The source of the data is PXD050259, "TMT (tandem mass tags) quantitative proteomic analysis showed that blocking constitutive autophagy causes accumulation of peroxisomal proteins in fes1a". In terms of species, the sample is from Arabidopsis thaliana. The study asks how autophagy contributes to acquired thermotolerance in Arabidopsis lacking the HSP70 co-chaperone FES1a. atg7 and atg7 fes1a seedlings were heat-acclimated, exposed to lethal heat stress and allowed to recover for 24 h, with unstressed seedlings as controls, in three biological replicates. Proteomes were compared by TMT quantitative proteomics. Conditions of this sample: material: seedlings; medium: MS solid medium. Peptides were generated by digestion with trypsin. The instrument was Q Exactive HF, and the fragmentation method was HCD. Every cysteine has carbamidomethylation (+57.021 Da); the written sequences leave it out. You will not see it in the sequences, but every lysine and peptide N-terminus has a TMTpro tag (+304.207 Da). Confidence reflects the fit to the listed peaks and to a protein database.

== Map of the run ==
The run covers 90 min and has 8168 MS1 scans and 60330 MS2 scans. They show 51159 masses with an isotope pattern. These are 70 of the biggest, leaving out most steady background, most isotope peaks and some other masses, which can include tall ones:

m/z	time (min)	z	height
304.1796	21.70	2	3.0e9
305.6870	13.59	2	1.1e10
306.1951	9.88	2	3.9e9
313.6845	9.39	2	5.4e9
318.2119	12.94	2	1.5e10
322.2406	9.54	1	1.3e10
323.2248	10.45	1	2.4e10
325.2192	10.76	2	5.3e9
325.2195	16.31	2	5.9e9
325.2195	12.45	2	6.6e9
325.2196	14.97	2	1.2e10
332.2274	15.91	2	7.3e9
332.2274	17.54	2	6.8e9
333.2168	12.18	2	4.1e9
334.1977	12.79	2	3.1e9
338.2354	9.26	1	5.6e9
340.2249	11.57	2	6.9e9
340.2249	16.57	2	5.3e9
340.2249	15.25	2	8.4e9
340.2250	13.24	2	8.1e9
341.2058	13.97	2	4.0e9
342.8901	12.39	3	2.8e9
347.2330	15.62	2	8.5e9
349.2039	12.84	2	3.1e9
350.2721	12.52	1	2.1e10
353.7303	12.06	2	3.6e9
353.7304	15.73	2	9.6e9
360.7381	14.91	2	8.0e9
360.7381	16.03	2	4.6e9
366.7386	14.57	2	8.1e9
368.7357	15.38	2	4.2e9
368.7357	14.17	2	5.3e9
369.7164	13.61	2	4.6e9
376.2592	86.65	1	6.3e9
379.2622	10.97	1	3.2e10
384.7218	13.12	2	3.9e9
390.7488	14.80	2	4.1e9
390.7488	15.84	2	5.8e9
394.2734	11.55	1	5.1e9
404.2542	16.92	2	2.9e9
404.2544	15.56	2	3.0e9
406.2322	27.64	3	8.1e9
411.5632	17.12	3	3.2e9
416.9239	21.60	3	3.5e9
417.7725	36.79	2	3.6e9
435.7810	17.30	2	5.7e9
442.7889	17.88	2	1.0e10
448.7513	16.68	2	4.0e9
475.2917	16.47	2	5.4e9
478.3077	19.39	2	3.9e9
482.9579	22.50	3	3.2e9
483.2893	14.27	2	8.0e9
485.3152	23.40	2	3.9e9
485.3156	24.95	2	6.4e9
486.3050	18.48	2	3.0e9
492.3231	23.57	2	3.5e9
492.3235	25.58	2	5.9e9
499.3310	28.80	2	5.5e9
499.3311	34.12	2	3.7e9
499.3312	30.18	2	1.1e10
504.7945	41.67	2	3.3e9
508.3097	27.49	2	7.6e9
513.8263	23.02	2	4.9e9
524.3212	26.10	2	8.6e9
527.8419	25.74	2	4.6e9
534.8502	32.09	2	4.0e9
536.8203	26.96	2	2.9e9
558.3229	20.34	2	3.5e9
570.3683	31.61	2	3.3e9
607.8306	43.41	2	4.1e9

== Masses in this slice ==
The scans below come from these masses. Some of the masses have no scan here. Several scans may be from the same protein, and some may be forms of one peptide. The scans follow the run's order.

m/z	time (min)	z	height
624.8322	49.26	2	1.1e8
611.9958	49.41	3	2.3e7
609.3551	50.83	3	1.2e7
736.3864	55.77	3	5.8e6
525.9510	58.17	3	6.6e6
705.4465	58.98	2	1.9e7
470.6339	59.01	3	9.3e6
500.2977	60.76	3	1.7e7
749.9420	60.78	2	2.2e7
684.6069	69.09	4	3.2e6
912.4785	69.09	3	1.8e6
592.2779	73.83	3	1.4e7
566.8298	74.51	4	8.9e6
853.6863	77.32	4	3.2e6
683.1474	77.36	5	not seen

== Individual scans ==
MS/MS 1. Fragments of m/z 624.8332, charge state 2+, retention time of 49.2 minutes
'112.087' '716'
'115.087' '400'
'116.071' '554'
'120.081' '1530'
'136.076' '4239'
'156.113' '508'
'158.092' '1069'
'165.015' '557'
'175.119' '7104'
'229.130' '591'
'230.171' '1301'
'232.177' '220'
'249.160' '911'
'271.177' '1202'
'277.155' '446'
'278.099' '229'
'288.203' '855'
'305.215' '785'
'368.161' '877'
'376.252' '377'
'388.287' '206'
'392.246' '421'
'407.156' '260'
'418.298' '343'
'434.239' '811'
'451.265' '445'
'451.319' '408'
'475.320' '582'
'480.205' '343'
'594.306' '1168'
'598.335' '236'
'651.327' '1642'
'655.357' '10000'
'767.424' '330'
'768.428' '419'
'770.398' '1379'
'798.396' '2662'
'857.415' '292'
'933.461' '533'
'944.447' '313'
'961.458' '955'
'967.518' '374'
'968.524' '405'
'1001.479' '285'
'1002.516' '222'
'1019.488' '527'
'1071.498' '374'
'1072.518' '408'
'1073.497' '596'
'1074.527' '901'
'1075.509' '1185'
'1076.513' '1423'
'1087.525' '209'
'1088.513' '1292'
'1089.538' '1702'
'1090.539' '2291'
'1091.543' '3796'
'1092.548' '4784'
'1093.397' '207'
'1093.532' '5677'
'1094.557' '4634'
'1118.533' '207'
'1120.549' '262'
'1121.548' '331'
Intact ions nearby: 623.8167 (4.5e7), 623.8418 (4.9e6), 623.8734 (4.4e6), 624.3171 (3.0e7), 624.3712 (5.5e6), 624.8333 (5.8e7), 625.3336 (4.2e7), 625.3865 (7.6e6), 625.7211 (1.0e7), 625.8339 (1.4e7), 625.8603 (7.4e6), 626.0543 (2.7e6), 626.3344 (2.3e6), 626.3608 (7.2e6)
Top candidate: SSDGFYIR
ID confidence: 99%
Source protein: Glucose-1-phosphate adenylyltransferase large subunit 1, chloroplastic (ADG2, P55229)
Annotation:
'112.087' '716' = imm R-NH3
'115.087' '400' = unassigned
'116.071' '554' = unassigned
'120.081' '1530' = imm F
'136.076' '4239' = imm Y
'156.113' '508' = unassigned
'158.092' '1069' = y1-NH3
'165.015' '557' = unassigned
'175.119' '7104' = y1
'229.130' '591' = unassigned
'230.171' '1301' = unassigned
'232.177' '220' = unassigned
'249.160' '911' = internal YI-CO
'271.177' '1202' = y2-NH3
'277.155' '446' = internal YI
'278.099' '229' = unassigned
'288.203' '855' = y2
'305.215' '785' = intact tag
'368.161' '877' = internal GFY
'376.252' '377' = unassigned
'388.287' '206' = unassigned
'392.246' '421' = b1
'407.156' '260' = internal SDGF
'418.298' '343' = unassigned
'434.239' '811' = y3-NH3
'451.265' '445' = y3
'451.319' '408' = unassigned
'475.320' '582' = unassigned
'480.205' '343' = unassigned
'594.306' '1168' = b3
'598.335' '236' = y4
'651.327' '1642' = b4
'655.357' '10000' = y5
'767.424' '330' = unassigned
'768.428' '419' = unassigned
'770.398' '1379' = a5
'798.396' '2662' = b5
'857.415' '292' = y7
'933.461' '533' = a6
'944.447' '313' = unassigned
'961.458' '955' = b6
'967.518' '374' = unassigned
'968.524' '405' = unassigned
'1001.479' '285' = unassigned
'1002.516' '222' = unassigned
'1019.488' '527' = unassigned
'1071.498' '374' = unassigned
'1072.518' '408' = unassigned
'1073.497' '596' = unassigned
'1074.527' '901' = unassigned
'1075.509' '1185' = unassigned
'1076.513' '1423' = unassigned
'1087.525' '209' = unassigned
'1088.513' '1292' = unassigned
'1089.538' '1702' = unassigned
'1090.539' '2291' = unassigned
'1091.543' '3796' = unassigned
'1092.548' '4784' = unassigned
'1093.397' '207' = unassigned
'1093.532' '5677' = unassigned
'1094.557' '4634' = unassigned
'1118.533' '207' = unassigned
'1120.549' '262' = unassigned
'1121.548' '331' = unassigned

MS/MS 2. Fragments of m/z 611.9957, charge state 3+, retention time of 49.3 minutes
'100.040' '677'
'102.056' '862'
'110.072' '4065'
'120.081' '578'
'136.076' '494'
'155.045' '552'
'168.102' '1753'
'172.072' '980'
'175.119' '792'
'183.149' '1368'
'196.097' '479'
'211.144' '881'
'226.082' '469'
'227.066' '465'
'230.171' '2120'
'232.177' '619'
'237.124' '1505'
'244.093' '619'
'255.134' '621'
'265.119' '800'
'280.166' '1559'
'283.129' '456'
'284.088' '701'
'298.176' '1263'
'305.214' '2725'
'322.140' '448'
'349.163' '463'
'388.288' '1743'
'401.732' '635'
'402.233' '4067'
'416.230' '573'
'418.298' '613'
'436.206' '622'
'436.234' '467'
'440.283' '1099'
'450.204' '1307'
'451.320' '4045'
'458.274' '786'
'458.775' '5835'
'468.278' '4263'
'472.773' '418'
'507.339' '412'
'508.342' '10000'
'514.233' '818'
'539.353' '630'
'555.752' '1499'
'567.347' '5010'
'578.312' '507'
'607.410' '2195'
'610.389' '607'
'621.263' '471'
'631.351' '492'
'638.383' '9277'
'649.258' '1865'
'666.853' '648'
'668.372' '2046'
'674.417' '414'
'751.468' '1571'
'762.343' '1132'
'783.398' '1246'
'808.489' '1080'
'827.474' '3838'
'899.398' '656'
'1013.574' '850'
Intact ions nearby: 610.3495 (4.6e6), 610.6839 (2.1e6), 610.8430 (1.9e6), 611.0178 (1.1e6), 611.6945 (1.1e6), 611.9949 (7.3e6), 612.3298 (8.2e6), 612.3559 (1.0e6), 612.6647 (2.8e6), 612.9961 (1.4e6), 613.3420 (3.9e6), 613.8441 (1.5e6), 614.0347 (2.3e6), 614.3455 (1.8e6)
Top candidate: YVAIGNEDCGK
ID confidence: 99%
Source protein: Alpha-L-arabinofuranosidase 1 (ASD1, Q9SG80)
Annotation:
'100.040' '677' = unassigned
'102.056' '862' = imm E
'110.072' '4065' = unassigned
'120.081' '578' = unassigned
'136.076' '494' = imm Y
'155.045' '552' = unassigned
'168.102' '1753' = unassigned
'172.072' '980' = internal GN
'175.119' '792' = unassigned
'183.149' '1368' = unassigned
'196.097' '479' = unassigned
'211.144' '881' = unassigned
'226.082' '469' = internal NE-H2O
'227.066' '465' = unassigned
'230.171' '2120' = unassigned
'232.177' '619' = unassigned
'237.124' '1505' = unassigned
'244.093' '619' = internal NE
'255.134' '621' = unassigned
'265.119' '800' = unassigned
'280.166' '1559' = unassigned
'283.129' '456' = unassigned
'284.088' '701' = unassigned
'298.176' '1263' = unassigned
'305.214' '2725' = intact tag
'322.140' '448' = unassigned
'349.163' '463' = unassigned
'388.288' '1743' = unassigned
'401.732' '635' = unassigned
'402.233' '4067' = unassigned
'416.230' '573' = unassigned
'418.298' '613' = unassigned
'436.206' '622' = unassigned
'436.234' '467' = unassigned
'440.283' '1099' = a1
'450.204' '1307' = unassigned
'451.320' '4045' = y1
'458.274' '786' = unassigned
'458.775' '5835' = unassigned
'468.278' '4263' = b1
'472.773' '418' = unassigned
'507.339' '412' = unassigned
'508.342' '10000' = y2
'514.233' '818' = unassigned
'539.353' '630' = a2
'555.752' '1499' = unassigned
'567.347' '5010' = b2
'578.312' '507' = unassigned
'607.410' '2195' = unassigned
'610.389' '607' = a3
'621.263' '471' = unassigned
'631.351' '492' = unassigned
'638.383' '9277' = b3
'649.258' '1865' = unassigned
'666.853' '648' = unassigned
'668.372' '2046' = y3
'674.417' '414' = unassigned
'751.468' '1571' = b4
'762.343' '1132' = unassigned
'783.398' '1246' = y4
'808.489' '1080' = b5
'827.474' '3838' = unassigned
'899.398' '656' = unassigned
'1013.574' '850' = unassigned

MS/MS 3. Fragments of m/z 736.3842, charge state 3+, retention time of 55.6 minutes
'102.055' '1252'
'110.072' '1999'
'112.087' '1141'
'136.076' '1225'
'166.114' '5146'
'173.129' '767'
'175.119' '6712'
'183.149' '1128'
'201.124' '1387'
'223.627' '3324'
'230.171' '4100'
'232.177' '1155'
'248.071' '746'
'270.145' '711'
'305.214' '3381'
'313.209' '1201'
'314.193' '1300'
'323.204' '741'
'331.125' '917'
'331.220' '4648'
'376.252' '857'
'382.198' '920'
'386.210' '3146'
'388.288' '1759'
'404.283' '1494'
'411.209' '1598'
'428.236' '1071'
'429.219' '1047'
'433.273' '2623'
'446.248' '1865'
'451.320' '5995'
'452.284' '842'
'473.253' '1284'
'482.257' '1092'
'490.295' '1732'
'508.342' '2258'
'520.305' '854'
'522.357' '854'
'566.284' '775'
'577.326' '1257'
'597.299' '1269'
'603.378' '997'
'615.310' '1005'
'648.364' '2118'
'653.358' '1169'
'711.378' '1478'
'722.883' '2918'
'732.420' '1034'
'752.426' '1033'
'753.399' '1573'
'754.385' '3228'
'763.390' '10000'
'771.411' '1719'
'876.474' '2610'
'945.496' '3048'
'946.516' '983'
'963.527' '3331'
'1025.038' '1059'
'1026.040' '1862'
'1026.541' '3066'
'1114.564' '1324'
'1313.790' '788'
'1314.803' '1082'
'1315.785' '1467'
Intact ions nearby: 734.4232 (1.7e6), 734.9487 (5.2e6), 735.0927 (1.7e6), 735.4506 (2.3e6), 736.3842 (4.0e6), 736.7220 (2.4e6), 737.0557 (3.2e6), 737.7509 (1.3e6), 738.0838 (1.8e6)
Top candidate: QSGADISISCIPIDDRR
ID confidence: 99%
Source protein: Glucose-1-phosphate adenylyltransferase large subunit 1, chloroplastic (ADG2, P55229)
Annotation:
'102.055' '1252' = unassigned
'110.072' '1999' = unassigned
'112.087' '1141' = imm R-NH3
'136.076' '1225' = unassigned
'166.114' '5146' = y2^2
'173.129' '767' = internal IS-CO
'175.119' '6712' = y1
'183.149' '1128' = unassigned
'201.124' '1387' = internal IS
'223.627' '3324' = y3^2
'230.171' '4100' = unassigned
'232.177' '1155' = unassigned
'248.071' '746' = internal SC
'270.145' '711' = unassigned
'305.214' '3381' = intact tag
'313.209' '1201' = y2-H2O
'314.193' '1300' = y2-NH3
'323.204' '741' = unassigned
'331.125' '917' = internal SGAD
'331.220' '4648' = y2
'376.252' '857' = unassigned
'382.198' '920' = unassigned
'386.210' '3146' = y6^2
'388.288' '1759' = unassigned
'404.283' '1494' = unassigned
'411.209' '1598' = unassigned
'428.236' '1071' = y3-H2O
'429.219' '1047' = y3-NH3
'433.273' '2623' = b1
'446.248' '1865' = y3
'451.320' '5995' = unassigned
'452.284' '842' = unassigned
'473.253' '1284' = unassigned
'482.257' '1092' = unassigned
'490.295' '1732' = unassigned
'508.342' '2258' = unassigned
'520.305' '854' = b2
'522.357' '854' = unassigned
'566.284' '775' = y9^2
'577.326' '1257' = b3
'597.299' '1269' = internal PIDDR
'603.378' '997' = unassigned
'615.310' '1005' = unassigned
'648.364' '2118' = b4
'653.358' '1169' = unassigned
'711.378' '1478' = unassigned
'722.883' '2918' = y12^2
'732.420' '1034' = unassigned
'752.426' '1033' = unassigned
'753.399' '1573' = y6-H2O
'754.385' '3228' = y6-NH3
'763.390' '10000' = b5
'771.411' '1719' = y6
'876.474' '2610' = b6
'945.496' '3048' = b7-H2O
'946.516' '983' = unassigned
'963.527' '3331' = unassigned
'1025.038' '1059' = unassigned
'1026.040' '1862' = unassigned
'1026.541' '3066' = unassigned
'1114.564' '1324' = unassigned
'1313.790' '788' = unassigned
'1314.803' '1082' = unassigned
'1315.785' '1467' = unassigned

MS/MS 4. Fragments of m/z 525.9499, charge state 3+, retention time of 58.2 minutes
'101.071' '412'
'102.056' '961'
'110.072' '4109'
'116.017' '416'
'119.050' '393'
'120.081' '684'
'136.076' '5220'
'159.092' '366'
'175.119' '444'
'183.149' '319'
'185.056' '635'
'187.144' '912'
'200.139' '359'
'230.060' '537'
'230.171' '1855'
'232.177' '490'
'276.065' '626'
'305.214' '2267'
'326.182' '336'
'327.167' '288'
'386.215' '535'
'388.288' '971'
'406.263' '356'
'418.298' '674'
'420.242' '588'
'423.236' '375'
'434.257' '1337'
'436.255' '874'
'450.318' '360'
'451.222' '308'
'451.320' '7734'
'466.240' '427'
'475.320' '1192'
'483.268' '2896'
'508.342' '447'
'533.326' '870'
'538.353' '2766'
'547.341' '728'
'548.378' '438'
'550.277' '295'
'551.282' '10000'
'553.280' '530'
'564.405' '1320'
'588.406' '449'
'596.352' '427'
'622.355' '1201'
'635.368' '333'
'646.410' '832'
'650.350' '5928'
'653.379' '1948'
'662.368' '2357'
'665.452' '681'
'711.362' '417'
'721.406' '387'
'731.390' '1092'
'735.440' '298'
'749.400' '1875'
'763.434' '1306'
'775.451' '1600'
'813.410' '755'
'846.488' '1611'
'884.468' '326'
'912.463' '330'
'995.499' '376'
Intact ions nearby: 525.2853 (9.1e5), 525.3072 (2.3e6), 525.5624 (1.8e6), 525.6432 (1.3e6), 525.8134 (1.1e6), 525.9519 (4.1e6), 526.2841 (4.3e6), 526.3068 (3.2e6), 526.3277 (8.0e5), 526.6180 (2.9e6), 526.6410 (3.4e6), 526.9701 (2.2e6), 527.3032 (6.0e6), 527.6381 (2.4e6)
Top candidate: MDVLCDSK
ID confidence: 99%
Source protein: Alpha-L-arabinofuranosidase 1 (ASD1, Q9SG80)
Annotation:
'101.071' '412' = unassigned
'102.056' '961' = unassigned
'110.072' '4109' = unassigned
'116.017' '416' = unassigned
'119.050' '393' = unassigned
'120.081' '684' = unassigned
'136.076' '5220' = unassigned
'159.092' '366' = unassigned
'175.119' '444' = unassigned
'183.149' '319' = unassigned
'185.056' '635' = unassigned
'187.144' '912' = unassigned
'200.139' '359' = unassigned
'230.060' '537' = unassigned
'230.171' '1855' = unassigned
'232.177' '490' = unassigned
'276.065' '626' = unassigned
'305.214' '2267' = intact tag
'326.182' '336' = unassigned
'327.167' '288' = unassigned
'386.215' '535' = unassigned
'388.288' '971' = unassigned
'406.263' '356' = unassigned
'418.298' '674' = unassigned
'420.242' '588' = unassigned
'423.236' '375' = unassigned
'434.257' '1337' = unassigned
'436.255' '874' = b1
'450.318' '360' = unassigned
'451.222' '308' = unassigned
'451.320' '7734' = y1
'466.240' '427' = unassigned
'475.320' '1192' = unassigned
'483.268' '2896' = unassigned
'508.342' '447' = unassigned
'533.326' '870' = unassigned
'538.353' '2766' = y2
'547.341' '728' = unassigned
'548.378' '438' = unassigned
'550.277' '295' = unassigned
'551.282' '10000' = b2
'553.280' '530' = unassigned
'564.405' '1320' = unassigned
'588.406' '449' = unassigned
'596.352' '427' = unassigned
'622.355' '1201' = a3
'635.368' '333' = y3-H2O
'646.410' '832' = unassigned
'650.350' '5928' = b3
'653.379' '1948' = y3
'662.368' '2357' = unassigned
'665.452' '681' = unassigned
'711.362' '417' = unassigned
'721.406' '387' = unassigned
'731.390' '1092' = unassigned
'735.440' '298' = a4
'749.400' '1875' = unassigned
'763.434' '1306' = b4
'775.451' '1600' = unassigned
'813.410' '755' = y4
'846.488' '1611' = unassigned
'884.468' '326' = unassigned
'912.463' '330' = unassigned
'995.499' '376' = unassigned

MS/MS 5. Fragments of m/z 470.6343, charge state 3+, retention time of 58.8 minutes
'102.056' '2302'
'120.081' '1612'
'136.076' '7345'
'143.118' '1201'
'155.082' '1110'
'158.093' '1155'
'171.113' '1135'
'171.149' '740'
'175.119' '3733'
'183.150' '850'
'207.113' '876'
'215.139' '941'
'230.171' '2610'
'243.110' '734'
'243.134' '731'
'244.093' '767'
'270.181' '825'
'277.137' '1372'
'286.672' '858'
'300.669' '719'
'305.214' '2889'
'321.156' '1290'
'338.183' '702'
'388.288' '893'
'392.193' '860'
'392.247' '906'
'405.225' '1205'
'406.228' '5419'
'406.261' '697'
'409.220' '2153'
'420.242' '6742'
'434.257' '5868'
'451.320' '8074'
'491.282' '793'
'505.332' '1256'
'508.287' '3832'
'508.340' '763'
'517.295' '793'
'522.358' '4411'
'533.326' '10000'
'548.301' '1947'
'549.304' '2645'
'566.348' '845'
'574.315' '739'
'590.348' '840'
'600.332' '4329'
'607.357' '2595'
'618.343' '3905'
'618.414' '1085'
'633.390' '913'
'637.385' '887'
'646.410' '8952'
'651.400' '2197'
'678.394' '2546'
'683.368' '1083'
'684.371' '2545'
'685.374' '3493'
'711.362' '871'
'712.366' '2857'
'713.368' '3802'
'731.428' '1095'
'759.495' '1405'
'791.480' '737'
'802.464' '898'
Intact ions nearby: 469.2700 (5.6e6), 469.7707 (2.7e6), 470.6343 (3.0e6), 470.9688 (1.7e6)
Top candidate: EVLLEAK
ID confidence: 95%
Source protein: Alpha-L-arabinofuranosidase 1 (ASD1, Q9SG80) (or a close relative)
Annotation:
'102.056' '2302' = imm E
'120.081' '1612' = unassigned
'136.076' '7345' = unassigned
'143.118' '1201' = unassigned
'155.082' '1110' = unassigned
'158.093' '1155' = unassigned
'171.113' '1135' = unassigned
'171.149' '740' = unassigned
'175.119' '3733' = unassigned
'183.150' '850' = unassigned
'207.113' '876' = unassigned
'215.139' '941' = unassigned
'230.171' '2610' = unassigned
'243.110' '734' = unassigned
'243.134' '731' = unassigned
'244.093' '767' = unassigned
'270.181' '825' = unassigned
'277.137' '1372' = unassigned
'286.672' '858' = unassigned
'300.669' '719' = unassigned
'305.214' '2889' = intact tag
'321.156' '1290' = unassigned
'338.183' '702' = unassigned
'388.288' '893' = unassigned
'392.193' '860' = unassigned
'392.247' '906' = unassigned
'405.225' '1205' = unassigned
'406.228' '5419' = unassigned
'406.261' '697' = a1
'409.220' '2153' = unassigned
'420.242' '6742' = unassigned
'434.257' '5868' = b1
'451.320' '8074' = y1
'491.282' '793' = unassigned
'505.332' '1256' = a2
'508.287' '3832' = unassigned
'508.340' '763' = unassigned
'517.295' '793' = unassigned
'522.358' '4411' = y2
'533.326' '10000' = b2
'548.301' '1947' = unassigned
'549.304' '2645' = unassigned
'566.348' '845' = unassigned
'574.315' '739' = unassigned
'590.348' '840' = unassigned
'600.332' '4329' = unassigned
'607.357' '2595' = unassigned
'618.343' '3905' = unassigned
'618.414' '1085' = a3
'633.390' '913' = y3-H2O
'637.385' '887' = unassigned
'646.410' '8952' = b3
'651.400' '2197' = y3
'678.394' '2546' = unassigned
'683.368' '1083' = unassigned
'684.371' '2545' = unassigned
'685.374' '3493' = unassigned
'711.362' '871' = unassigned
'712.366' '2857' = unassigned
'713.368' '3802' = unassigned
'731.428' '1095' = unassigned
'759.495' '1405' = b4
'791.480' '737' = unassigned
'802.464' '898' = unassigned

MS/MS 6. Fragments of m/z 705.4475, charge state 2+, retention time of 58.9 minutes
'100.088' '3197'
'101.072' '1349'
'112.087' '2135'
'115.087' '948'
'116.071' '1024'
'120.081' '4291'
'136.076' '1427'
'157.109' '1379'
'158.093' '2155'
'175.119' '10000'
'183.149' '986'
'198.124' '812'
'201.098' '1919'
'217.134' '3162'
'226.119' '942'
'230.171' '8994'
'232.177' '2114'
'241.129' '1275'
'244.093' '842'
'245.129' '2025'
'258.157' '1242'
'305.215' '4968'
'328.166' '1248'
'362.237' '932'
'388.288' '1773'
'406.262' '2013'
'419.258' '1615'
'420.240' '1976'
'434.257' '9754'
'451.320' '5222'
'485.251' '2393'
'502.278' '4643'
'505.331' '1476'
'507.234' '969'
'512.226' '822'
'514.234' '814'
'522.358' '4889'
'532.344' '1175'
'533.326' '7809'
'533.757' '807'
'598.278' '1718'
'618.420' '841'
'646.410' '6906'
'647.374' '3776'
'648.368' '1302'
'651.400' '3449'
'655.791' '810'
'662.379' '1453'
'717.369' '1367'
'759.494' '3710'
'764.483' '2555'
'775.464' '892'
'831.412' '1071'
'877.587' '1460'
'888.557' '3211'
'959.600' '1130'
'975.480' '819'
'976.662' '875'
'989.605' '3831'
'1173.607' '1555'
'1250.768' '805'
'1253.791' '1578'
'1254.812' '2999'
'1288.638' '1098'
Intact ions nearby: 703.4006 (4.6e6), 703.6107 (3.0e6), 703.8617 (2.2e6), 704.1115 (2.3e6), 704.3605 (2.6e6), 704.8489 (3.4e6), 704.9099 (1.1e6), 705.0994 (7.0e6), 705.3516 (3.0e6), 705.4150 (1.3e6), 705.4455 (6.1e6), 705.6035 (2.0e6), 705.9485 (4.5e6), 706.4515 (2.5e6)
The same neutral mass as scan 5, at another charge and at about the same time. Shared peaks include scan 5's b1, b2, b3, b4, y1, y2 and y3.
Top candidate: EVLLEAK
ID confidence: 95%
Source protein: Alpha-L-arabinofuranosidase 1 (ASD1, Q9SG80) (or a close relative)
Annotation:
'100.088' '3197' = unassigned
'101.072' '1349' = unassigned
'112.087' '2135' = unassigned
'115.087' '948' = unassigned
'116.071' '1024' = unassigned
'120.081' '4291' = unassigned
'136.076' '1427' = unassigned
'157.109' '1379' = unassigned
'158.093' '2155' = unassigned
'175.119' '10000' = unassigned
'183.149' '986' = unassigned
'198.124' '812' = unassigned
'201.098' '1919' = unassigned
'217.134' '3162' = unassigned
'226.119' '942' = unassigned
'230.171' '8994' = unassigned
'232.177' '2114' = unassigned
'241.129' '1275' = unassigned
'244.093' '842' = unassigned
'245.129' '2025' = unassigned
'258.157' '1242' = unassigned
'305.215' '4968' = intact tag
'328.166' '1248' = unassigned
'362.237' '932' = unassigned
'388.288' '1773' = unassigned
'406.262' '2013' = a1
'419.258' '1615' = unassigned
'420.240' '1976' = unassigned
'434.257' '9754' = b1
'451.320' '5222' = y1
'485.251' '2393' = unassigned
'502.278' '4643' = unassigned
'505.331' '1476' = a2
'507.234' '969' = unassigned
'512.226' '822' = unassigned
'514.234' '814' = unassigned
'522.358' '4889' = y2
'532.344' '1175' = unassigned
'533.326' '7809' = b2
'533.757' '807' = unassigned
'598.278' '1718' = unassigned
'618.420' '841' = a3
'646.410' '6906' = b3
'647.374' '3776' = unassigned
'648.368' '1302' = unassigned
'651.400' '3449' = y3
'655.791' '810' = unassigned
'662.379' '1453' = unassigned
'717.369' '1367' = unassigned
'759.494' '3710' = b4
'764.483' '2555' = y4
'775.464' '892' = unassigned
'831.412' '1071' = unassigned
'877.587' '1460' = unassigned
'888.557' '3211' = unassigned
'959.600' '1130' = unassigned
'975.480' '819' = unassigned
'976.662' '875' = unassigned
'989.605' '3831' = unassigned
'1173.607' '1555' = unassigned
'1250.768' '805' = unassigned
'1253.791' '1578' = unassigned
'1254.812' '2999' = unassigned
'1288.638' '1098' = unassigned

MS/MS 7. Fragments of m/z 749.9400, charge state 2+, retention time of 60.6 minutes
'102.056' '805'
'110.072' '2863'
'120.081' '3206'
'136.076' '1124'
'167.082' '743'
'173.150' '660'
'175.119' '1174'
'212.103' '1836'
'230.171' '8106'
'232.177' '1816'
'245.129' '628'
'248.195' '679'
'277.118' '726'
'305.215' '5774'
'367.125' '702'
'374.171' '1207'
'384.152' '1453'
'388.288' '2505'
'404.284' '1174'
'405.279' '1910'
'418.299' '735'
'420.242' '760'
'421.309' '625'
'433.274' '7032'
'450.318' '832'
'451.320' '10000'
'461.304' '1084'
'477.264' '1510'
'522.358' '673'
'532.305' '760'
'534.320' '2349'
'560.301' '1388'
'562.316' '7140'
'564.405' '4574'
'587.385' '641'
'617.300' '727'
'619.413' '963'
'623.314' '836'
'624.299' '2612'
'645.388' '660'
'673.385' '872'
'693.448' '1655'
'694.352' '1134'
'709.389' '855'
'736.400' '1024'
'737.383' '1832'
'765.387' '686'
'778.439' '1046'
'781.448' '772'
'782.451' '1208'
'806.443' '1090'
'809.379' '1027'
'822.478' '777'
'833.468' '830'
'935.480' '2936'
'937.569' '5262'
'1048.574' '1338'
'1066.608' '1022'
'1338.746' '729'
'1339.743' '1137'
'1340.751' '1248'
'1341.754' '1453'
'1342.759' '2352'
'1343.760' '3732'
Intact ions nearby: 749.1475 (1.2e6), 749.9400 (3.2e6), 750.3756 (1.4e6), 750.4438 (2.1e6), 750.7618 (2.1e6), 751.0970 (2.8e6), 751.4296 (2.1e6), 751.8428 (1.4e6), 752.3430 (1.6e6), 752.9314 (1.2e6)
Top candidate: QEPFELK
ID confidence: 98%
Source protein: Alpha-L-arabinofuranosidase 1 (ASD1, Q9SG80)
Annotation:
'102.056' '805' = imm E
'110.072' '2863' = unassigned
'120.081' '3206' = imm F
'136.076' '1124' = unassigned
'167.082' '743' = unassigned
'173.150' '660' = unassigned
'175.119' '1174' = unassigned
'212.103' '1836' = unassigned
'230.171' '8106' = unassigned
'232.177' '1816' = unassigned
'245.129' '628' = internal PF
'248.195' '679' = unassigned
'277.118' '726' = internal FE
'305.215' '5774' = intact tag
'367.125' '702' = unassigned
'374.171' '1207' = internal EPF
'384.152' '1453' = unassigned
'388.288' '2505' = unassigned
'404.284' '1174' = unassigned
'405.279' '1910' = a1
'418.299' '735' = unassigned
'420.242' '760' = unassigned
'421.309' '625' = unassigned
'433.274' '7032' = b1
'450.318' '832' = unassigned
'451.320' '10000' = y1
'461.304' '1084' = unassigned
'477.264' '1510' = unassigned
'522.358' '673' = unassigned
'532.305' '760' = unassigned
'534.320' '2349' = a2
'560.301' '1388' = unassigned
'562.316' '7140' = b2
'564.405' '4574' = y2
'587.385' '641' = unassigned
'617.300' '727' = unassigned
'619.413' '963' = unassigned
'623.314' '836' = unassigned
'624.299' '2612' = unassigned
'645.388' '660' = unassigned
'673.385' '872' = unassigned
'693.448' '1655' = y3
'694.352' '1134' = unassigned
'709.389' '855' = unassigned
'736.400' '1024' = unassigned
'737.383' '1832' = unassigned
'765.387' '686' = unassigned
'778.439' '1046' = a4
'781.448' '772' = unassigned
'782.451' '1208' = unassigned
'806.443' '1090' = b4
'809.379' '1027' = unassigned
'822.478' '777' = unassigned
'833.468' '830' = unassigned
'935.480' '2936' = b5
'937.569' '5262' = y5
'1048.574' '1338' = b6
'1066.608' '1022' = y6
'1338.746' '729' = unassigned
'1339.743' '1137' = unassigned
'1340.751' '1248' = unassigned
'1341.754' '1453' = unassigned
'1342.759' '2352' = unassigned
'1343.760' '3732' = unassigned

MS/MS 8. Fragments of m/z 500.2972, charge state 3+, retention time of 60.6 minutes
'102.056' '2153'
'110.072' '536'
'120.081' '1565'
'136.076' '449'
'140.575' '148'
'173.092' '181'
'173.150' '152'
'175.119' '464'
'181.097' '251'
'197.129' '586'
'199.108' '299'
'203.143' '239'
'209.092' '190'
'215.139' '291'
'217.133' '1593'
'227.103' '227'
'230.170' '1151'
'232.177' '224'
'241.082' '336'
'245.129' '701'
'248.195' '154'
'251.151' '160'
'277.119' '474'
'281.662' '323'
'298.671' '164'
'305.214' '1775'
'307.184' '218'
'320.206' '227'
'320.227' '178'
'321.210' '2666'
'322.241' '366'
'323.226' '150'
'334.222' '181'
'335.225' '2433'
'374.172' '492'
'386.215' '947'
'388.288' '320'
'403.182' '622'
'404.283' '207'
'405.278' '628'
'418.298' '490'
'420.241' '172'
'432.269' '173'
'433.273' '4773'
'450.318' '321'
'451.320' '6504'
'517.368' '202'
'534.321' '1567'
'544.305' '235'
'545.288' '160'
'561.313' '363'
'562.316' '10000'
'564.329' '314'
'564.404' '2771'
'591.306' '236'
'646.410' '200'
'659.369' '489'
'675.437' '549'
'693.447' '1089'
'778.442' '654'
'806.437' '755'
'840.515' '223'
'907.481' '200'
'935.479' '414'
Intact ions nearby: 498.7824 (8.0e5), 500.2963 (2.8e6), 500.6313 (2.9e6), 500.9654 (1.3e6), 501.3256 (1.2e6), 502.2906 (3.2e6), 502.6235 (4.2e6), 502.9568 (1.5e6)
The same neutral mass as scan 7, in a different charge state and at about the same time. Shared peaks include scan 7's b1, b2, b4, b5, y1, y2 and y3.
Top candidate: QEPFELK
ID confidence: 99%
Source protein: Alpha-L-arabinofuranosidase 1 (ASD1, Q9SG80)
Annotation:
'102.056' '2153' = imm E
'110.072' '536' = unassigned
'120.081' '1565' = imm F
'136.076' '449' = unassigned
'140.575' '148' = unassigned
'173.092' '181' = unassigned
'173.150' '152' = unassigned
'175.119' '464' = unassigned
'181.097' '251' = unassigned
'197.129' '586' = unassigned
'199.108' '299' = internal EP-CO
'203.143' '239' = unassigned
'209.092' '190' = internal EP-H2O
'215.139' '291' = unassigned
'217.133' '1593' = internal PF-CO
'227.103' '227' = internal EP
'230.170' '1151' = unassigned
'232.177' '224' = unassigned
'241.082' '336' = unassigned
'245.129' '701' = internal PF
'248.195' '154' = unassigned
'251.151' '160' = unassigned
'277.119' '474' = internal FE
'281.662' '323' = unassigned
'298.671' '164' = unassigned
'305.214' '1775' = intact tag
'307.184' '218' = unassigned
'320.206' '227' = unassigned
'320.227' '178' = unassigned
'321.210' '2666' = unassigned
'322.241' '366' = unassigned
'323.226' '150' = unassigned
'334.222' '181' = unassigned
'335.225' '2433' = unassigned
'374.172' '492' = internal EPF
'386.215' '947' = unassigned
'388.288' '320' = unassigned
'403.182' '622' = unassigned
'404.283' '207' = unassigned
'405.278' '628' = a1
'418.298' '490' = unassigned
'420.241' '172' = unassigned
'432.269' '173' = unassigned
'433.273' '4773' = b1
'450.318' '321' = unassigned
'451.320' '6504' = y1
'517.368' '202' = unassigned
'534.321' '1567' = a2
'544.305' '235' = b2-H2O
'545.288' '160' = b2-NH3
'561.313' '363' = unassigned
'562.316' '10000' = b2
'564.329' '314' = unassigned
'564.404' '2771' = y2
'591.306' '236' = unassigned
'646.410' '200' = unassigned
'659.369' '489' = b3
'675.437' '549' = y3-H2O
'693.447' '1089' = y3
'778.442' '654' = a4
'806.437' '755' = b4
'840.515' '223' = y4
'907.481' '200' = a5
'935.479' '414' = b5

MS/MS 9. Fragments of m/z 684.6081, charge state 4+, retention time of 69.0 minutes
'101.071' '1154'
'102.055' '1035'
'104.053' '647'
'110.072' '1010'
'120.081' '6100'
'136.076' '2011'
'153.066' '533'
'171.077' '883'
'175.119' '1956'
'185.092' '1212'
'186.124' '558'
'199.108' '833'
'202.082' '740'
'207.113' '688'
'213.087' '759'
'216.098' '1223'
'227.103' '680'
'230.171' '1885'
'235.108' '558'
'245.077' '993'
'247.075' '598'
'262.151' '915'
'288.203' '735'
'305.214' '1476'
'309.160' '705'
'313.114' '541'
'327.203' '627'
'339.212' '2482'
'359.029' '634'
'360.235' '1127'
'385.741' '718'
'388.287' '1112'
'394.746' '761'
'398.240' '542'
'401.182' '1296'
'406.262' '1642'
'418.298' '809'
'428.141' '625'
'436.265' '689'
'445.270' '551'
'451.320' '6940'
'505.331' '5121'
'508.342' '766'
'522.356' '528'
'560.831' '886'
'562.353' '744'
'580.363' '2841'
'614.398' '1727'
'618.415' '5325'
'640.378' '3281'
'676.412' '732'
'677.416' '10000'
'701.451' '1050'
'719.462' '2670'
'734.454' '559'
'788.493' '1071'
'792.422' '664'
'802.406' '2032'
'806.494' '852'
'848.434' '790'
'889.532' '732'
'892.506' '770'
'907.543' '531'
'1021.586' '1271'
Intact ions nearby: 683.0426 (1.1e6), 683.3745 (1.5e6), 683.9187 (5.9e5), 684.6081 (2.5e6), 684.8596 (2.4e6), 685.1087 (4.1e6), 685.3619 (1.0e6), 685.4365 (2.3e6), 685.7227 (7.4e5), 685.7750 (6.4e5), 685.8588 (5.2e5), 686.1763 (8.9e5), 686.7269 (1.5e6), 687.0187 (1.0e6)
Top candidate: TVLTSTNVMDENSFSQPEK
ID confidence: 99%
Source protein: Alpha-L-arabinofuranosidase 1 (ASD1, Q9SG80)
Annotation:
'101.071' '1154' = imm Q
'102.055' '1035' = imm E
'104.053' '647' = imm M
'110.072' '1010' = unassigned
'120.081' '6100' = imm F
'136.076' '2011' = unassigned
'153.066' '533' = unassigned
'171.077' '883' = unassigned
'175.119' '1956' = unassigned
'185.092' '1212' = unassigned
'186.124' '558' = unassigned
'199.108' '833' = internal PE-CO
'202.082' '740' = internal NS
'207.113' '688' = internal SF-CO
'213.087' '759' = unassigned
'216.098' '1223' = internal TN
'227.103' '680' = internal PE
'230.171' '1885' = unassigned
'235.108' '558' = internal SF
'245.077' '993' = internal DE
'247.075' '598' = internal MD
'262.151' '915' = unassigned
'288.203' '735' = unassigned
'305.214' '1476' = intact tag
'309.160' '705' = unassigned
'313.114' '541' = unassigned
'327.203' '627' = unassigned
'339.212' '2482' = y3^2
'359.029' '634' = unassigned
'360.235' '1127' = unassigned
'385.741' '718' = unassigned
'388.287' '1112' = unassigned
'394.746' '761' = unassigned
'398.240' '542' = unassigned
'401.182' '1296' = unassigned
'406.262' '1642' = b1
'418.298' '809' = unassigned
'428.141' '625' = unassigned
'436.265' '689' = unassigned
'445.270' '551' = unassigned
'451.320' '6940' = y1
'505.331' '5121' = b2
'508.342' '766' = unassigned
'522.356' '528' = unassigned
'560.831' '886' = unassigned
'562.353' '744' = y2-H2O
'580.363' '2841' = y2
'614.398' '1727' = unassigned
'618.415' '5325' = b3
'640.378' '3281' = unassigned
'676.412' '732' = unassigned
'677.416' '10000' = y3
'701.451' '1050' = b4-H2O
'719.462' '2670' = b4
'734.454' '559' = unassigned
'788.493' '1071' = unassigned
'792.422' '664' = unassigned
'802.406' '2032' = unassigned
'806.494' '852' = b5
'848.434' '790' = unassigned
'889.532' '732' = b6-H2O
'892.506' '770' = y5
'907.543' '531' = b6
'1021.586' '1271' = b7

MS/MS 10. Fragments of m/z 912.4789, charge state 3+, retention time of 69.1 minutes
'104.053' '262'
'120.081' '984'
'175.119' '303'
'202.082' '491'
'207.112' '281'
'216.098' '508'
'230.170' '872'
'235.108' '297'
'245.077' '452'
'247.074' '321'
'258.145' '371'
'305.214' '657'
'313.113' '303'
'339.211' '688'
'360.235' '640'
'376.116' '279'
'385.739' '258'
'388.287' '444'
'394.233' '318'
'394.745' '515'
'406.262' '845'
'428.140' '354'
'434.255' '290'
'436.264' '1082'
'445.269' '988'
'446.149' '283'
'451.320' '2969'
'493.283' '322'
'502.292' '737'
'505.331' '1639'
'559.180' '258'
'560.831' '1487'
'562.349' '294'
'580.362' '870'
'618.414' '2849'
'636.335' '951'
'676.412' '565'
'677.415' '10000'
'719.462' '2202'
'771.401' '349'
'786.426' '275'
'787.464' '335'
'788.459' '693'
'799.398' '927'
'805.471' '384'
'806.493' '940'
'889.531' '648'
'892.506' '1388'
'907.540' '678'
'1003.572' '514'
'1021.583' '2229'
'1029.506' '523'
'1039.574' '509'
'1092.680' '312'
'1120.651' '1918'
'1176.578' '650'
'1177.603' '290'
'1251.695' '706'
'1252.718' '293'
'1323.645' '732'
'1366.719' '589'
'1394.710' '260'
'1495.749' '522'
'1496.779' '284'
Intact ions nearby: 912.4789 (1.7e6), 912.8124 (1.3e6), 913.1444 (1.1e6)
Same neutral mass as scan 9, in a different charge state and at about the same time. The peaks in common include that scan's b5, b6, b7, y1, y2, y3, y3^2 and y5.
Top candidate: TVLTSTNVMDENSFSQPEK
ID confidence: 90%
Source protein: Alpha-L-arabinofuranosidase 1 (ASD1, Q9SG80)
Annotation:
'104.053' '262' = imm M
'120.081' '984' = imm F
'175.119' '303' = unassigned
'202.082' '491' = internal NS
'207.112' '281' = internal SF-CO
'216.098' '508' = internal TN
'230.170' '872' = unassigned
'235.108' '297' = internal SF
'245.077' '452' = internal DE
'247.074' '321' = internal MD
'258.145' '371' = unassigned
'305.214' '657' = intact tag
'313.113' '303' = unassigned
'339.211' '688' = y3^2
'360.235' '640' = unassigned
'376.116' '279' = internal MDE
'385.739' '258' = unassigned
'388.287' '444' = unassigned
'394.233' '318' = y4-H2O^2
'394.745' '515' = unassigned
'406.262' '845' = b1
'428.140' '354' = unassigned
'434.255' '290' = unassigned
'436.264' '1082' = unassigned
'445.269' '988' = unassigned
'446.149' '283' = internal DENS
'451.320' '2969' = y1
'493.283' '322' = unassigned
'502.292' '737' = unassigned
'505.331' '1639' = b2
'559.180' '258' = unassigned
'560.831' '1487' = unassigned
'562.349' '294' = y2-H2O
'580.362' '870' = y2
'618.414' '2849' = b3
'636.335' '951' = unassigned
'676.412' '565' = unassigned
'677.415' '10000' = y3
'719.462' '2202' = b4
'771.401' '349' = unassigned
'786.426' '275' = unassigned
'787.464' '335' = y4-H2O
'788.459' '693' = unassigned
'799.398' '927' = unassigned
'805.471' '384' = y4
'806.493' '940' = b5
'889.531' '648' = b6-H2O
'892.506' '1388' = y5
'907.540' '678' = b6
'1003.572' '514' = b7-H2O
'1021.583' '2229' = b7
'1029.506' '523' = unassigned
'1039.574' '509' = y6
'1092.680' '312' = unassigned
'1120.651' '1918' = b8
'1176.578' '650' = unassigned
'1177.603' '290' = unassigned
'1251.695' '706' = b9
'1252.718' '293' = unassigned
'1323.645' '732' = unassigned
'1366.719' '589' = b10
'1394.710' '260' = unassigned
'1495.749' '522' = b11
'1496.779' '284' = unassigned

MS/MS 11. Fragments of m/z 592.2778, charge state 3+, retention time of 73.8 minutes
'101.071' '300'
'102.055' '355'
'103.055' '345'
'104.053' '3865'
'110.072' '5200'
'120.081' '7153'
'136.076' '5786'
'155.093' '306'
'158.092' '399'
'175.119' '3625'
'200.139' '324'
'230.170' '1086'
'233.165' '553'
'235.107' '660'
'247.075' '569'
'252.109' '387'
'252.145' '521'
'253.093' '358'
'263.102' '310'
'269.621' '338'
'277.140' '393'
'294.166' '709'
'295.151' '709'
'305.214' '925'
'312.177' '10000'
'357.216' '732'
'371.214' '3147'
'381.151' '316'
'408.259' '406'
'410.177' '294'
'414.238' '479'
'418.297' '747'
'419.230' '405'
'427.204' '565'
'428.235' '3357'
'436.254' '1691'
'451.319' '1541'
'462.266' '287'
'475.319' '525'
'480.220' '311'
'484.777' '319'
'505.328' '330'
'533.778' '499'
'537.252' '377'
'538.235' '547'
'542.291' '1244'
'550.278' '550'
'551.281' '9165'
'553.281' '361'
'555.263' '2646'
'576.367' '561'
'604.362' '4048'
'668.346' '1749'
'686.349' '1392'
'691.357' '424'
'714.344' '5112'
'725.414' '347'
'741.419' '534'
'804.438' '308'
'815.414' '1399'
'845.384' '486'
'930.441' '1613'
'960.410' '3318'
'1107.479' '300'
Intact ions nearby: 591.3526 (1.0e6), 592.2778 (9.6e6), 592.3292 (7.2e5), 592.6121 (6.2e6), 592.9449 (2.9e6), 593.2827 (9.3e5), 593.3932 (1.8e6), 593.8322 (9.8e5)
Top candidate: MDYMDFIQDHR
ID confidence: 99%
Source protein: Glucose-1-phosphate adenylyltransferase large subunit 1, chloroplastic (ADG2, P55229)
Annotation:
'101.071' '300' = imm Q
'102.055' '355' = unassigned
'103.055' '345' = unassigned
'104.053' '3865' = imm M
'110.072' '5200' = imm H
'120.081' '7153' = imm F
'136.076' '5786' = imm Y
'155.093' '306' = unassigned
'158.092' '399' = y1-NH3
'175.119' '3625' = y1
'200.139' '324' = unassigned
'230.170' '1086' = unassigned
'233.165' '553' = unassigned
'235.107' '660' = internal DF-CO
'247.075' '569' = internal MD
'252.109' '387' = unassigned
'252.145' '521' = unassigned
'253.093' '358' = internal DH
'263.102' '310' = internal DF
'269.621' '338' = y4-NH3^2
'277.140' '393' = unassigned
'294.166' '709' = y2-H2O
'295.151' '709' = y2-NH3
'305.214' '925' = intact tag
'312.177' '10000' = y2
'357.216' '732' = unassigned
'371.214' '3147' = unassigned
'381.151' '316' = internal QDH
'408.259' '406' = a1
'410.177' '294' = y3-NH3
'414.238' '479' = unassigned
'418.297' '747' = unassigned
'419.230' '405' = unassigned
'427.204' '565' = y3
'428.235' '3357' = unassigned
'436.254' '1691' = b1
'451.319' '1541' = unassigned
'462.266' '287' = unassigned
'475.319' '525' = unassigned
'480.220' '311' = unassigned
'484.777' '319' = unassigned
'505.328' '330' = unassigned
'533.778' '499' = unassigned
'537.252' '377' = y4-H2O
'538.235' '547' = y4-NH3
'542.291' '1244' = unassigned
'550.278' '550' = unassigned
'551.281' '9165' = b2
'553.281' '361' = unassigned
'555.263' '2646' = y4
'576.367' '561' = unassigned
'604.362' '4048' = unassigned
'668.346' '1749' = y5
'686.349' '1392' = a3
'691.357' '424' = unassigned
'714.344' '5112' = b3
'725.414' '347' = unassigned
'741.419' '534' = unassigned
'804.438' '308' = unassigned
'815.414' '1399' = y6
'845.384' '486' = b4
'930.441' '1613' = y7
'960.410' '3318' = b5
'1107.479' '300' = b6

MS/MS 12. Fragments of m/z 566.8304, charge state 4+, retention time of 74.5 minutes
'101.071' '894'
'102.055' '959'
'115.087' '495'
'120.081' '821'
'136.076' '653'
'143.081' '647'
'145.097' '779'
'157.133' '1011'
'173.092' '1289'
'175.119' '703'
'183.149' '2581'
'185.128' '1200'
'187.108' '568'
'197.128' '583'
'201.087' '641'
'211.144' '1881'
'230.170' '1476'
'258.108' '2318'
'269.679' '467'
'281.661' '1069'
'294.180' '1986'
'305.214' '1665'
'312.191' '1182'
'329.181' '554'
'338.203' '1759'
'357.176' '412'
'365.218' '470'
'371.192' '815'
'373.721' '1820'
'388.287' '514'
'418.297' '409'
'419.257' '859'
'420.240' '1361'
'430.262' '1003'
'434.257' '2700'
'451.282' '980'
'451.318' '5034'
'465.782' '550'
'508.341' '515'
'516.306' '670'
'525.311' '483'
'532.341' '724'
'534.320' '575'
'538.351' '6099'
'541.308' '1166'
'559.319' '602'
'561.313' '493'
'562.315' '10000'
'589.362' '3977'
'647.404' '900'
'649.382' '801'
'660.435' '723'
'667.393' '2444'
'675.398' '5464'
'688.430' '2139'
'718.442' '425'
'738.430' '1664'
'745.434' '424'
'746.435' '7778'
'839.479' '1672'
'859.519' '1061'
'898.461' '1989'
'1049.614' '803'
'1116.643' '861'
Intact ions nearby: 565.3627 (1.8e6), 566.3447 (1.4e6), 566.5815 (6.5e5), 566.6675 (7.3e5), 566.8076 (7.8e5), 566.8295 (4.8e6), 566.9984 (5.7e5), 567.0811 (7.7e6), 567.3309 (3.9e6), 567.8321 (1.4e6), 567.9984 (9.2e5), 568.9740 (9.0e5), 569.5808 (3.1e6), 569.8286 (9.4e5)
Top candidate: EQLALAADVPLTAESK
ID confidence: 99%
Source protein: Acyl carrier protein 4, chloroplastic (ACP4, Q9SW21)
Annotation:
'101.071' '894' = imm Q
'102.055' '959' = imm E
'115.087' '495' = internal AA-CO
'120.081' '821' = unassigned
'136.076' '653' = unassigned
'143.081' '647' = internal AA
'145.097' '779' = internal TA-CO
'157.133' '1011' = internal LA-CO
'173.092' '1289' = internal TA
'175.119' '703' = unassigned
'183.149' '2581' = internal PL-CO
'185.128' '1200' = internal LA
'187.108' '568' = unassigned
'197.128' '583' = internal VP
'201.087' '641' = internal AE
'211.144' '1881' = internal PL
'230.170' '1476' = unassigned
'258.108' '2318' = internal AAD
'269.679' '467' = y2^2
'281.661' '1069' = unassigned
'294.180' '1986' = internal PLT-H2O
'305.214' '1665' = intact tag
'312.191' '1182' = internal PLT
'329.181' '554' = unassigned
'338.203' '1759' = unassigned
'357.176' '412' = internal AADV
'365.218' '470' = unassigned
'371.192' '815' = internal LAAD
'373.721' '1820' = unassigned
'388.287' '514' = unassigned
'418.297' '409' = unassigned
'419.257' '859' = unassigned
'420.240' '1361' = y5^2
'430.262' '1003' = unassigned
'434.257' '2700' = b1
'451.282' '980' = unassigned
'451.318' '5034' = y1
'465.782' '550' = unassigned
'508.341' '515' = unassigned
'516.306' '670' = y7-H2O^2
'525.311' '483' = y7^2
'532.341' '724' = unassigned
'534.320' '575' = a2
'538.351' '6099' = y2
'541.308' '1166' = unassigned
'559.319' '602' = unassigned
'561.313' '493' = unassigned
'562.315' '10000' = b2
'589.362' '3977' = unassigned
'647.404' '900' = a3
'649.382' '801' = y3-H2O
'660.435' '723' = unassigned
'667.393' '2444' = y3
'675.398' '5464' = b3
'688.430' '2139' = unassigned
'718.442' '425' = a4
'738.430' '1664' = y4
'745.434' '424' = unassigned
'746.435' '7778' = b4
'839.479' '1672' = y5
'859.519' '1061' = b5
'898.461' '1989' = unassigned
'1049.614' '803' = y7
'1116.643' '861' = unassigned

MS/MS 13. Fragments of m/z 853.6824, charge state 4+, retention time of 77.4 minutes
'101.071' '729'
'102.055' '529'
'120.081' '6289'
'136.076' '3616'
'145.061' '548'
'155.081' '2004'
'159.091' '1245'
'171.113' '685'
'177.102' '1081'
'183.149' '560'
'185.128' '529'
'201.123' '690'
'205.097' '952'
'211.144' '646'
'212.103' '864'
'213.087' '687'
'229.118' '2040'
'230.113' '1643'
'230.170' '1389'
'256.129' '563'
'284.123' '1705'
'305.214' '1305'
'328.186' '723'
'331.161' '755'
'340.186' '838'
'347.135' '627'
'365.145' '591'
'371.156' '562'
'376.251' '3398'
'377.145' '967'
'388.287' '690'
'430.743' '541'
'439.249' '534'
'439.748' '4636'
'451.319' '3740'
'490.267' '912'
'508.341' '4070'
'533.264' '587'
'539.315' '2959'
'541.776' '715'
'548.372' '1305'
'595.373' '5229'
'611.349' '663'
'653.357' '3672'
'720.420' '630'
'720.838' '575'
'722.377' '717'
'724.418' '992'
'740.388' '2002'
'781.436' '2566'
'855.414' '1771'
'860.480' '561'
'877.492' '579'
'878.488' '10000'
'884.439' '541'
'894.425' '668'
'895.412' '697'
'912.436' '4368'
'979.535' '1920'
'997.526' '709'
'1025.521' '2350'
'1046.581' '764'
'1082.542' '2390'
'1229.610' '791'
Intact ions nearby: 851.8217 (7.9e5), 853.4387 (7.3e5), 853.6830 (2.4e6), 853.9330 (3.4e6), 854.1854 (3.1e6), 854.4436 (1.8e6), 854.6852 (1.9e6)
Top candidate: AYNSN[Deamidated]GLGFGDGYVEVLAATQTPGESGK
ID confidence: 99%
Source protein: Glucose-1-phosphate adenylyltransferase large subunit 1, chloroplastic (ADG2, P55229)
Annotation:
'101.071' '729' = imm Q
'102.055' '529' = imm E
'120.081' '6289' = imm F
'136.076' '3616' = imm Y
'145.061' '548' = internal SG
'155.081' '2004' = internal PG
'159.091' '1245' = unassigned
'171.113' '685' = internal GL
'177.102' '1081' = internal GF-CO
'183.149' '560' = unassigned
'185.128' '529' = internal LA
'201.123' '690' = internal VE-CO
'205.097' '952' = internal GF
'211.144' '646' = unassigned
'212.103' '864' = internal TQ-H2O
'213.087' '687' = unassigned
'229.118' '2040' = internal VE
'230.113' '1643' = internal TQ
'230.170' '1389' = unassigned
'256.129' '563' = internal TPG
'284.123' '1705' = internal PGE
'305.214' '1305' = intact tag
'328.186' '723' = internal VEV
'331.161' '755' = internal TQT
'340.186' '838' = unassigned
'347.135' '627' = internal YNS-H2O
'365.145' '591' = internal YNS
'371.156' '562' = internal PGES
'376.251' '3398' = b1
'377.145' '967' = internal GFGD
'388.287' '690' = unassigned
'430.743' '541' = y6-H2O^2
'439.249' '534' = unassigned
'439.748' '4636' = y6^2
'451.319' '3740' = y1
'490.267' '912' = y7^2
'508.341' '4070' = y2
'533.264' '587' = unassigned
'539.315' '2959' = b2
'541.776' '715' = unassigned
'548.372' '1305' = unassigned
'595.373' '5229' = y3
'611.349' '663' = unassigned
'653.357' '3672' = b3
'720.420' '630' = unassigned
'720.838' '575' = unassigned
'722.377' '717' = b4-H2O
'724.418' '992' = y4
'740.388' '2002' = b4
'781.436' '2566' = y5
'855.414' '1771' = b5
'860.480' '561' = y6-H2O
'877.492' '579' = unassigned
'878.488' '10000' = y6
'884.439' '541' = a6
'894.425' '668' = b6-H2O
'895.412' '697' = b6-NH3
'912.436' '4368' = b6
'979.535' '1920' = y7
'997.526' '709' = y17-NH3^2
'1025.521' '2350' = b7
'1046.581' '764' = unassigned
'1082.542' '2390' = b8
'1229.610' '791' = b9

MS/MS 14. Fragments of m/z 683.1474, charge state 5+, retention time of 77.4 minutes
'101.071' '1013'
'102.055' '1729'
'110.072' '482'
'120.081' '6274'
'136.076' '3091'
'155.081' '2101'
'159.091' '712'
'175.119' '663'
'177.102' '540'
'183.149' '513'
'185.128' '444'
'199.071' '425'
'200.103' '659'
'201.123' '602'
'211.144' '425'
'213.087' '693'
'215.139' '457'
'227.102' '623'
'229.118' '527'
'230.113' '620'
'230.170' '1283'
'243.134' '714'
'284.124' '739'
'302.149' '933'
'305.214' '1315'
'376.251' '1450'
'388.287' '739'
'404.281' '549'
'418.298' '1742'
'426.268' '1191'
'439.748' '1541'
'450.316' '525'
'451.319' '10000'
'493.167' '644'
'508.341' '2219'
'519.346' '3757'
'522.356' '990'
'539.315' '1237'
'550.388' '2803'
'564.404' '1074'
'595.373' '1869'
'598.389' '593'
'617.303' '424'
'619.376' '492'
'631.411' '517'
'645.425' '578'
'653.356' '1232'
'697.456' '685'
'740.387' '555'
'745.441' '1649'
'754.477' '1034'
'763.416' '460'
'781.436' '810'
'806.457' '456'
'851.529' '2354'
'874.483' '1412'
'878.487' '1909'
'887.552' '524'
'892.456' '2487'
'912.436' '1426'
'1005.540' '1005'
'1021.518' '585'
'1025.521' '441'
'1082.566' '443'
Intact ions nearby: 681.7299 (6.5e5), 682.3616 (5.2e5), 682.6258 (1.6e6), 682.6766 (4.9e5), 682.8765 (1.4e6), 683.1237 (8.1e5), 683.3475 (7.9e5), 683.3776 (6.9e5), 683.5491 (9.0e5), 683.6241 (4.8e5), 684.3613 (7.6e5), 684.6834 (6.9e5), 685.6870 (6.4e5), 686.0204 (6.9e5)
Same neutral mass as scan 13, in a different charge state and at about the same time. Shared peaks include scan 13's b6, b7, y1, y2, y3, y5, y6 and y6^2.
Top candidate: AYNSN[Deamidated]GLGFGDGYVEVLAATQTPGESGK
ID confidence: 85%
Runners-up: something unlisted - 15%
Source protein: Glucose-1-phosphate adenylyltransferase large subunit 1, chloroplastic (ADG2, P55229)
Annotation:
'101.071' '1013' = imm Q
'102.055' '1729' = imm E
'110.072' '482' = unassigned
'120.081' '6274' = imm F
'136.076' '3091' = imm Y
'155.081' '2101' = internal PG
'159.091' '712' = unassigned
'175.119' '663' = unassigned
'177.102' '540' = unassigned
'183.149' '513' = unassigned
'185.128' '444' = internal LA
'199.071' '425' = unassigned
'200.103' '659' = unassigned
'201.123' '602' = internal VE-CO
'211.144' '425' = unassigned
'213.087' '693' = unassigned
'215.139' '457' = unassigned
'227.102' '623' = unassigned
'229.118' '527' = internal VE
'230.113' '620' = internal TQ
'230.170' '1283' = unassigned
'243.134' '714' = unassigned
'284.124' '739' = internal PGE
'302.149' '933' = unassigned
'305.214' '1315' = intact tag
'376.251' '1450' = b1
'388.287' '739' = unassigned
'404.281' '549' = unassigned
'418.298' '1742' = unassigned
'426.268' '1191' = unassigned
'439.748' '1541' = y6^2
'450.316' '525' = unassigned
'451.319' '10000' = y1
'493.167' '644' = unassigned
'508.341' '2219' = y2
'519.346' '3757' = unassigned
'522.356' '990' = unassigned
'539.315' '1237' = b2
'550.388' '2803' = unassigned
'564.404' '1074' = unassigned
'595.373' '1869' = y3
'598.389' '593' = unassigned
'617.303' '424' = unassigned
'619.376' '492' = unassigned
'631.411' '517' = unassigned
'645.425' '578' = unassigned
'653.356' '1232' = b3
'697.456' '685' = unassigned
'740.387' '555' = b4
'745.441' '1649' = unassigned
'754.477' '1034' = unassigned
'763.416' '460' = unassigned
'781.436' '810' = y5
'806.457' '456' = unassigned
'851.529' '2354' = unassigned
'874.483' '1412' = unassigned
'878.487' '1909' = y6
'887.552' '524' = unassigned
'892.456' '2487' = unassigned
'912.436' '1426' = b6
'1005.540' '1005' = unassigned
'1021.518' '585' = unassigned
'1025.521' '441' = b7
'1082.566' '443' = unassigned

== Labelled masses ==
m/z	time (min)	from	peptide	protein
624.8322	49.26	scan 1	SSDGFYIR	ADG2
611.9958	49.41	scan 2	YVAIGNEDCGK	ASD1
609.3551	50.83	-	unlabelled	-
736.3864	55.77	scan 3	QSGADISISCIPIDDRR	ADG2
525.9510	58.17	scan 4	MDVLCDSK	ASD1
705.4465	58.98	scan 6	EVLLEAK	ASD1 (or a close relative)
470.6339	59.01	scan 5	EVLLEAK	ASD1 (or a close relative)
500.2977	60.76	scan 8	QEPFELK	ASD1
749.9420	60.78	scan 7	QEPFELK	ASD1
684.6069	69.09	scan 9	TVLTSTNVMDENSFSQPEK	ASD1
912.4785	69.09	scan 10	TVLTSTNVMDENSFSQPEK	ASD1
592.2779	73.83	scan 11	MDYMDFIQDHR	ADG2
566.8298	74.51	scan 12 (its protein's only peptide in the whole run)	EQLALAADVPLTAESK	ACP4 (rests on one peptide)
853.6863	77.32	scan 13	AYNSN[Deamidated]GLGFGDGYVEVLAATQTPGESGK	ADG2
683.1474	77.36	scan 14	AYNSN[Deamidated]GLGFGDGYVEVLAATQTPGESGK	ADG2

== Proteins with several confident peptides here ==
- Scans 1, 3, 11, 13 and 14: 4 peptides of Glucose-1-phosphate adenylyltransferase large subunit 1, chloroplastic (ADG2, P55229). These scans cover residues 157-184, 223-250 and 497-504 of its 522 residues.
- Scans 2, 4, 5, 6, 7, 8, 9 and 10: 5 peptides of Alpha-L-arabinofuranosidase 1 (ASD1, Q9SG80). These scans cover residues 127-134, 205-211, 375-392 and 608-626 of its 678 residues. 1 of the peptides could also come from a close relative.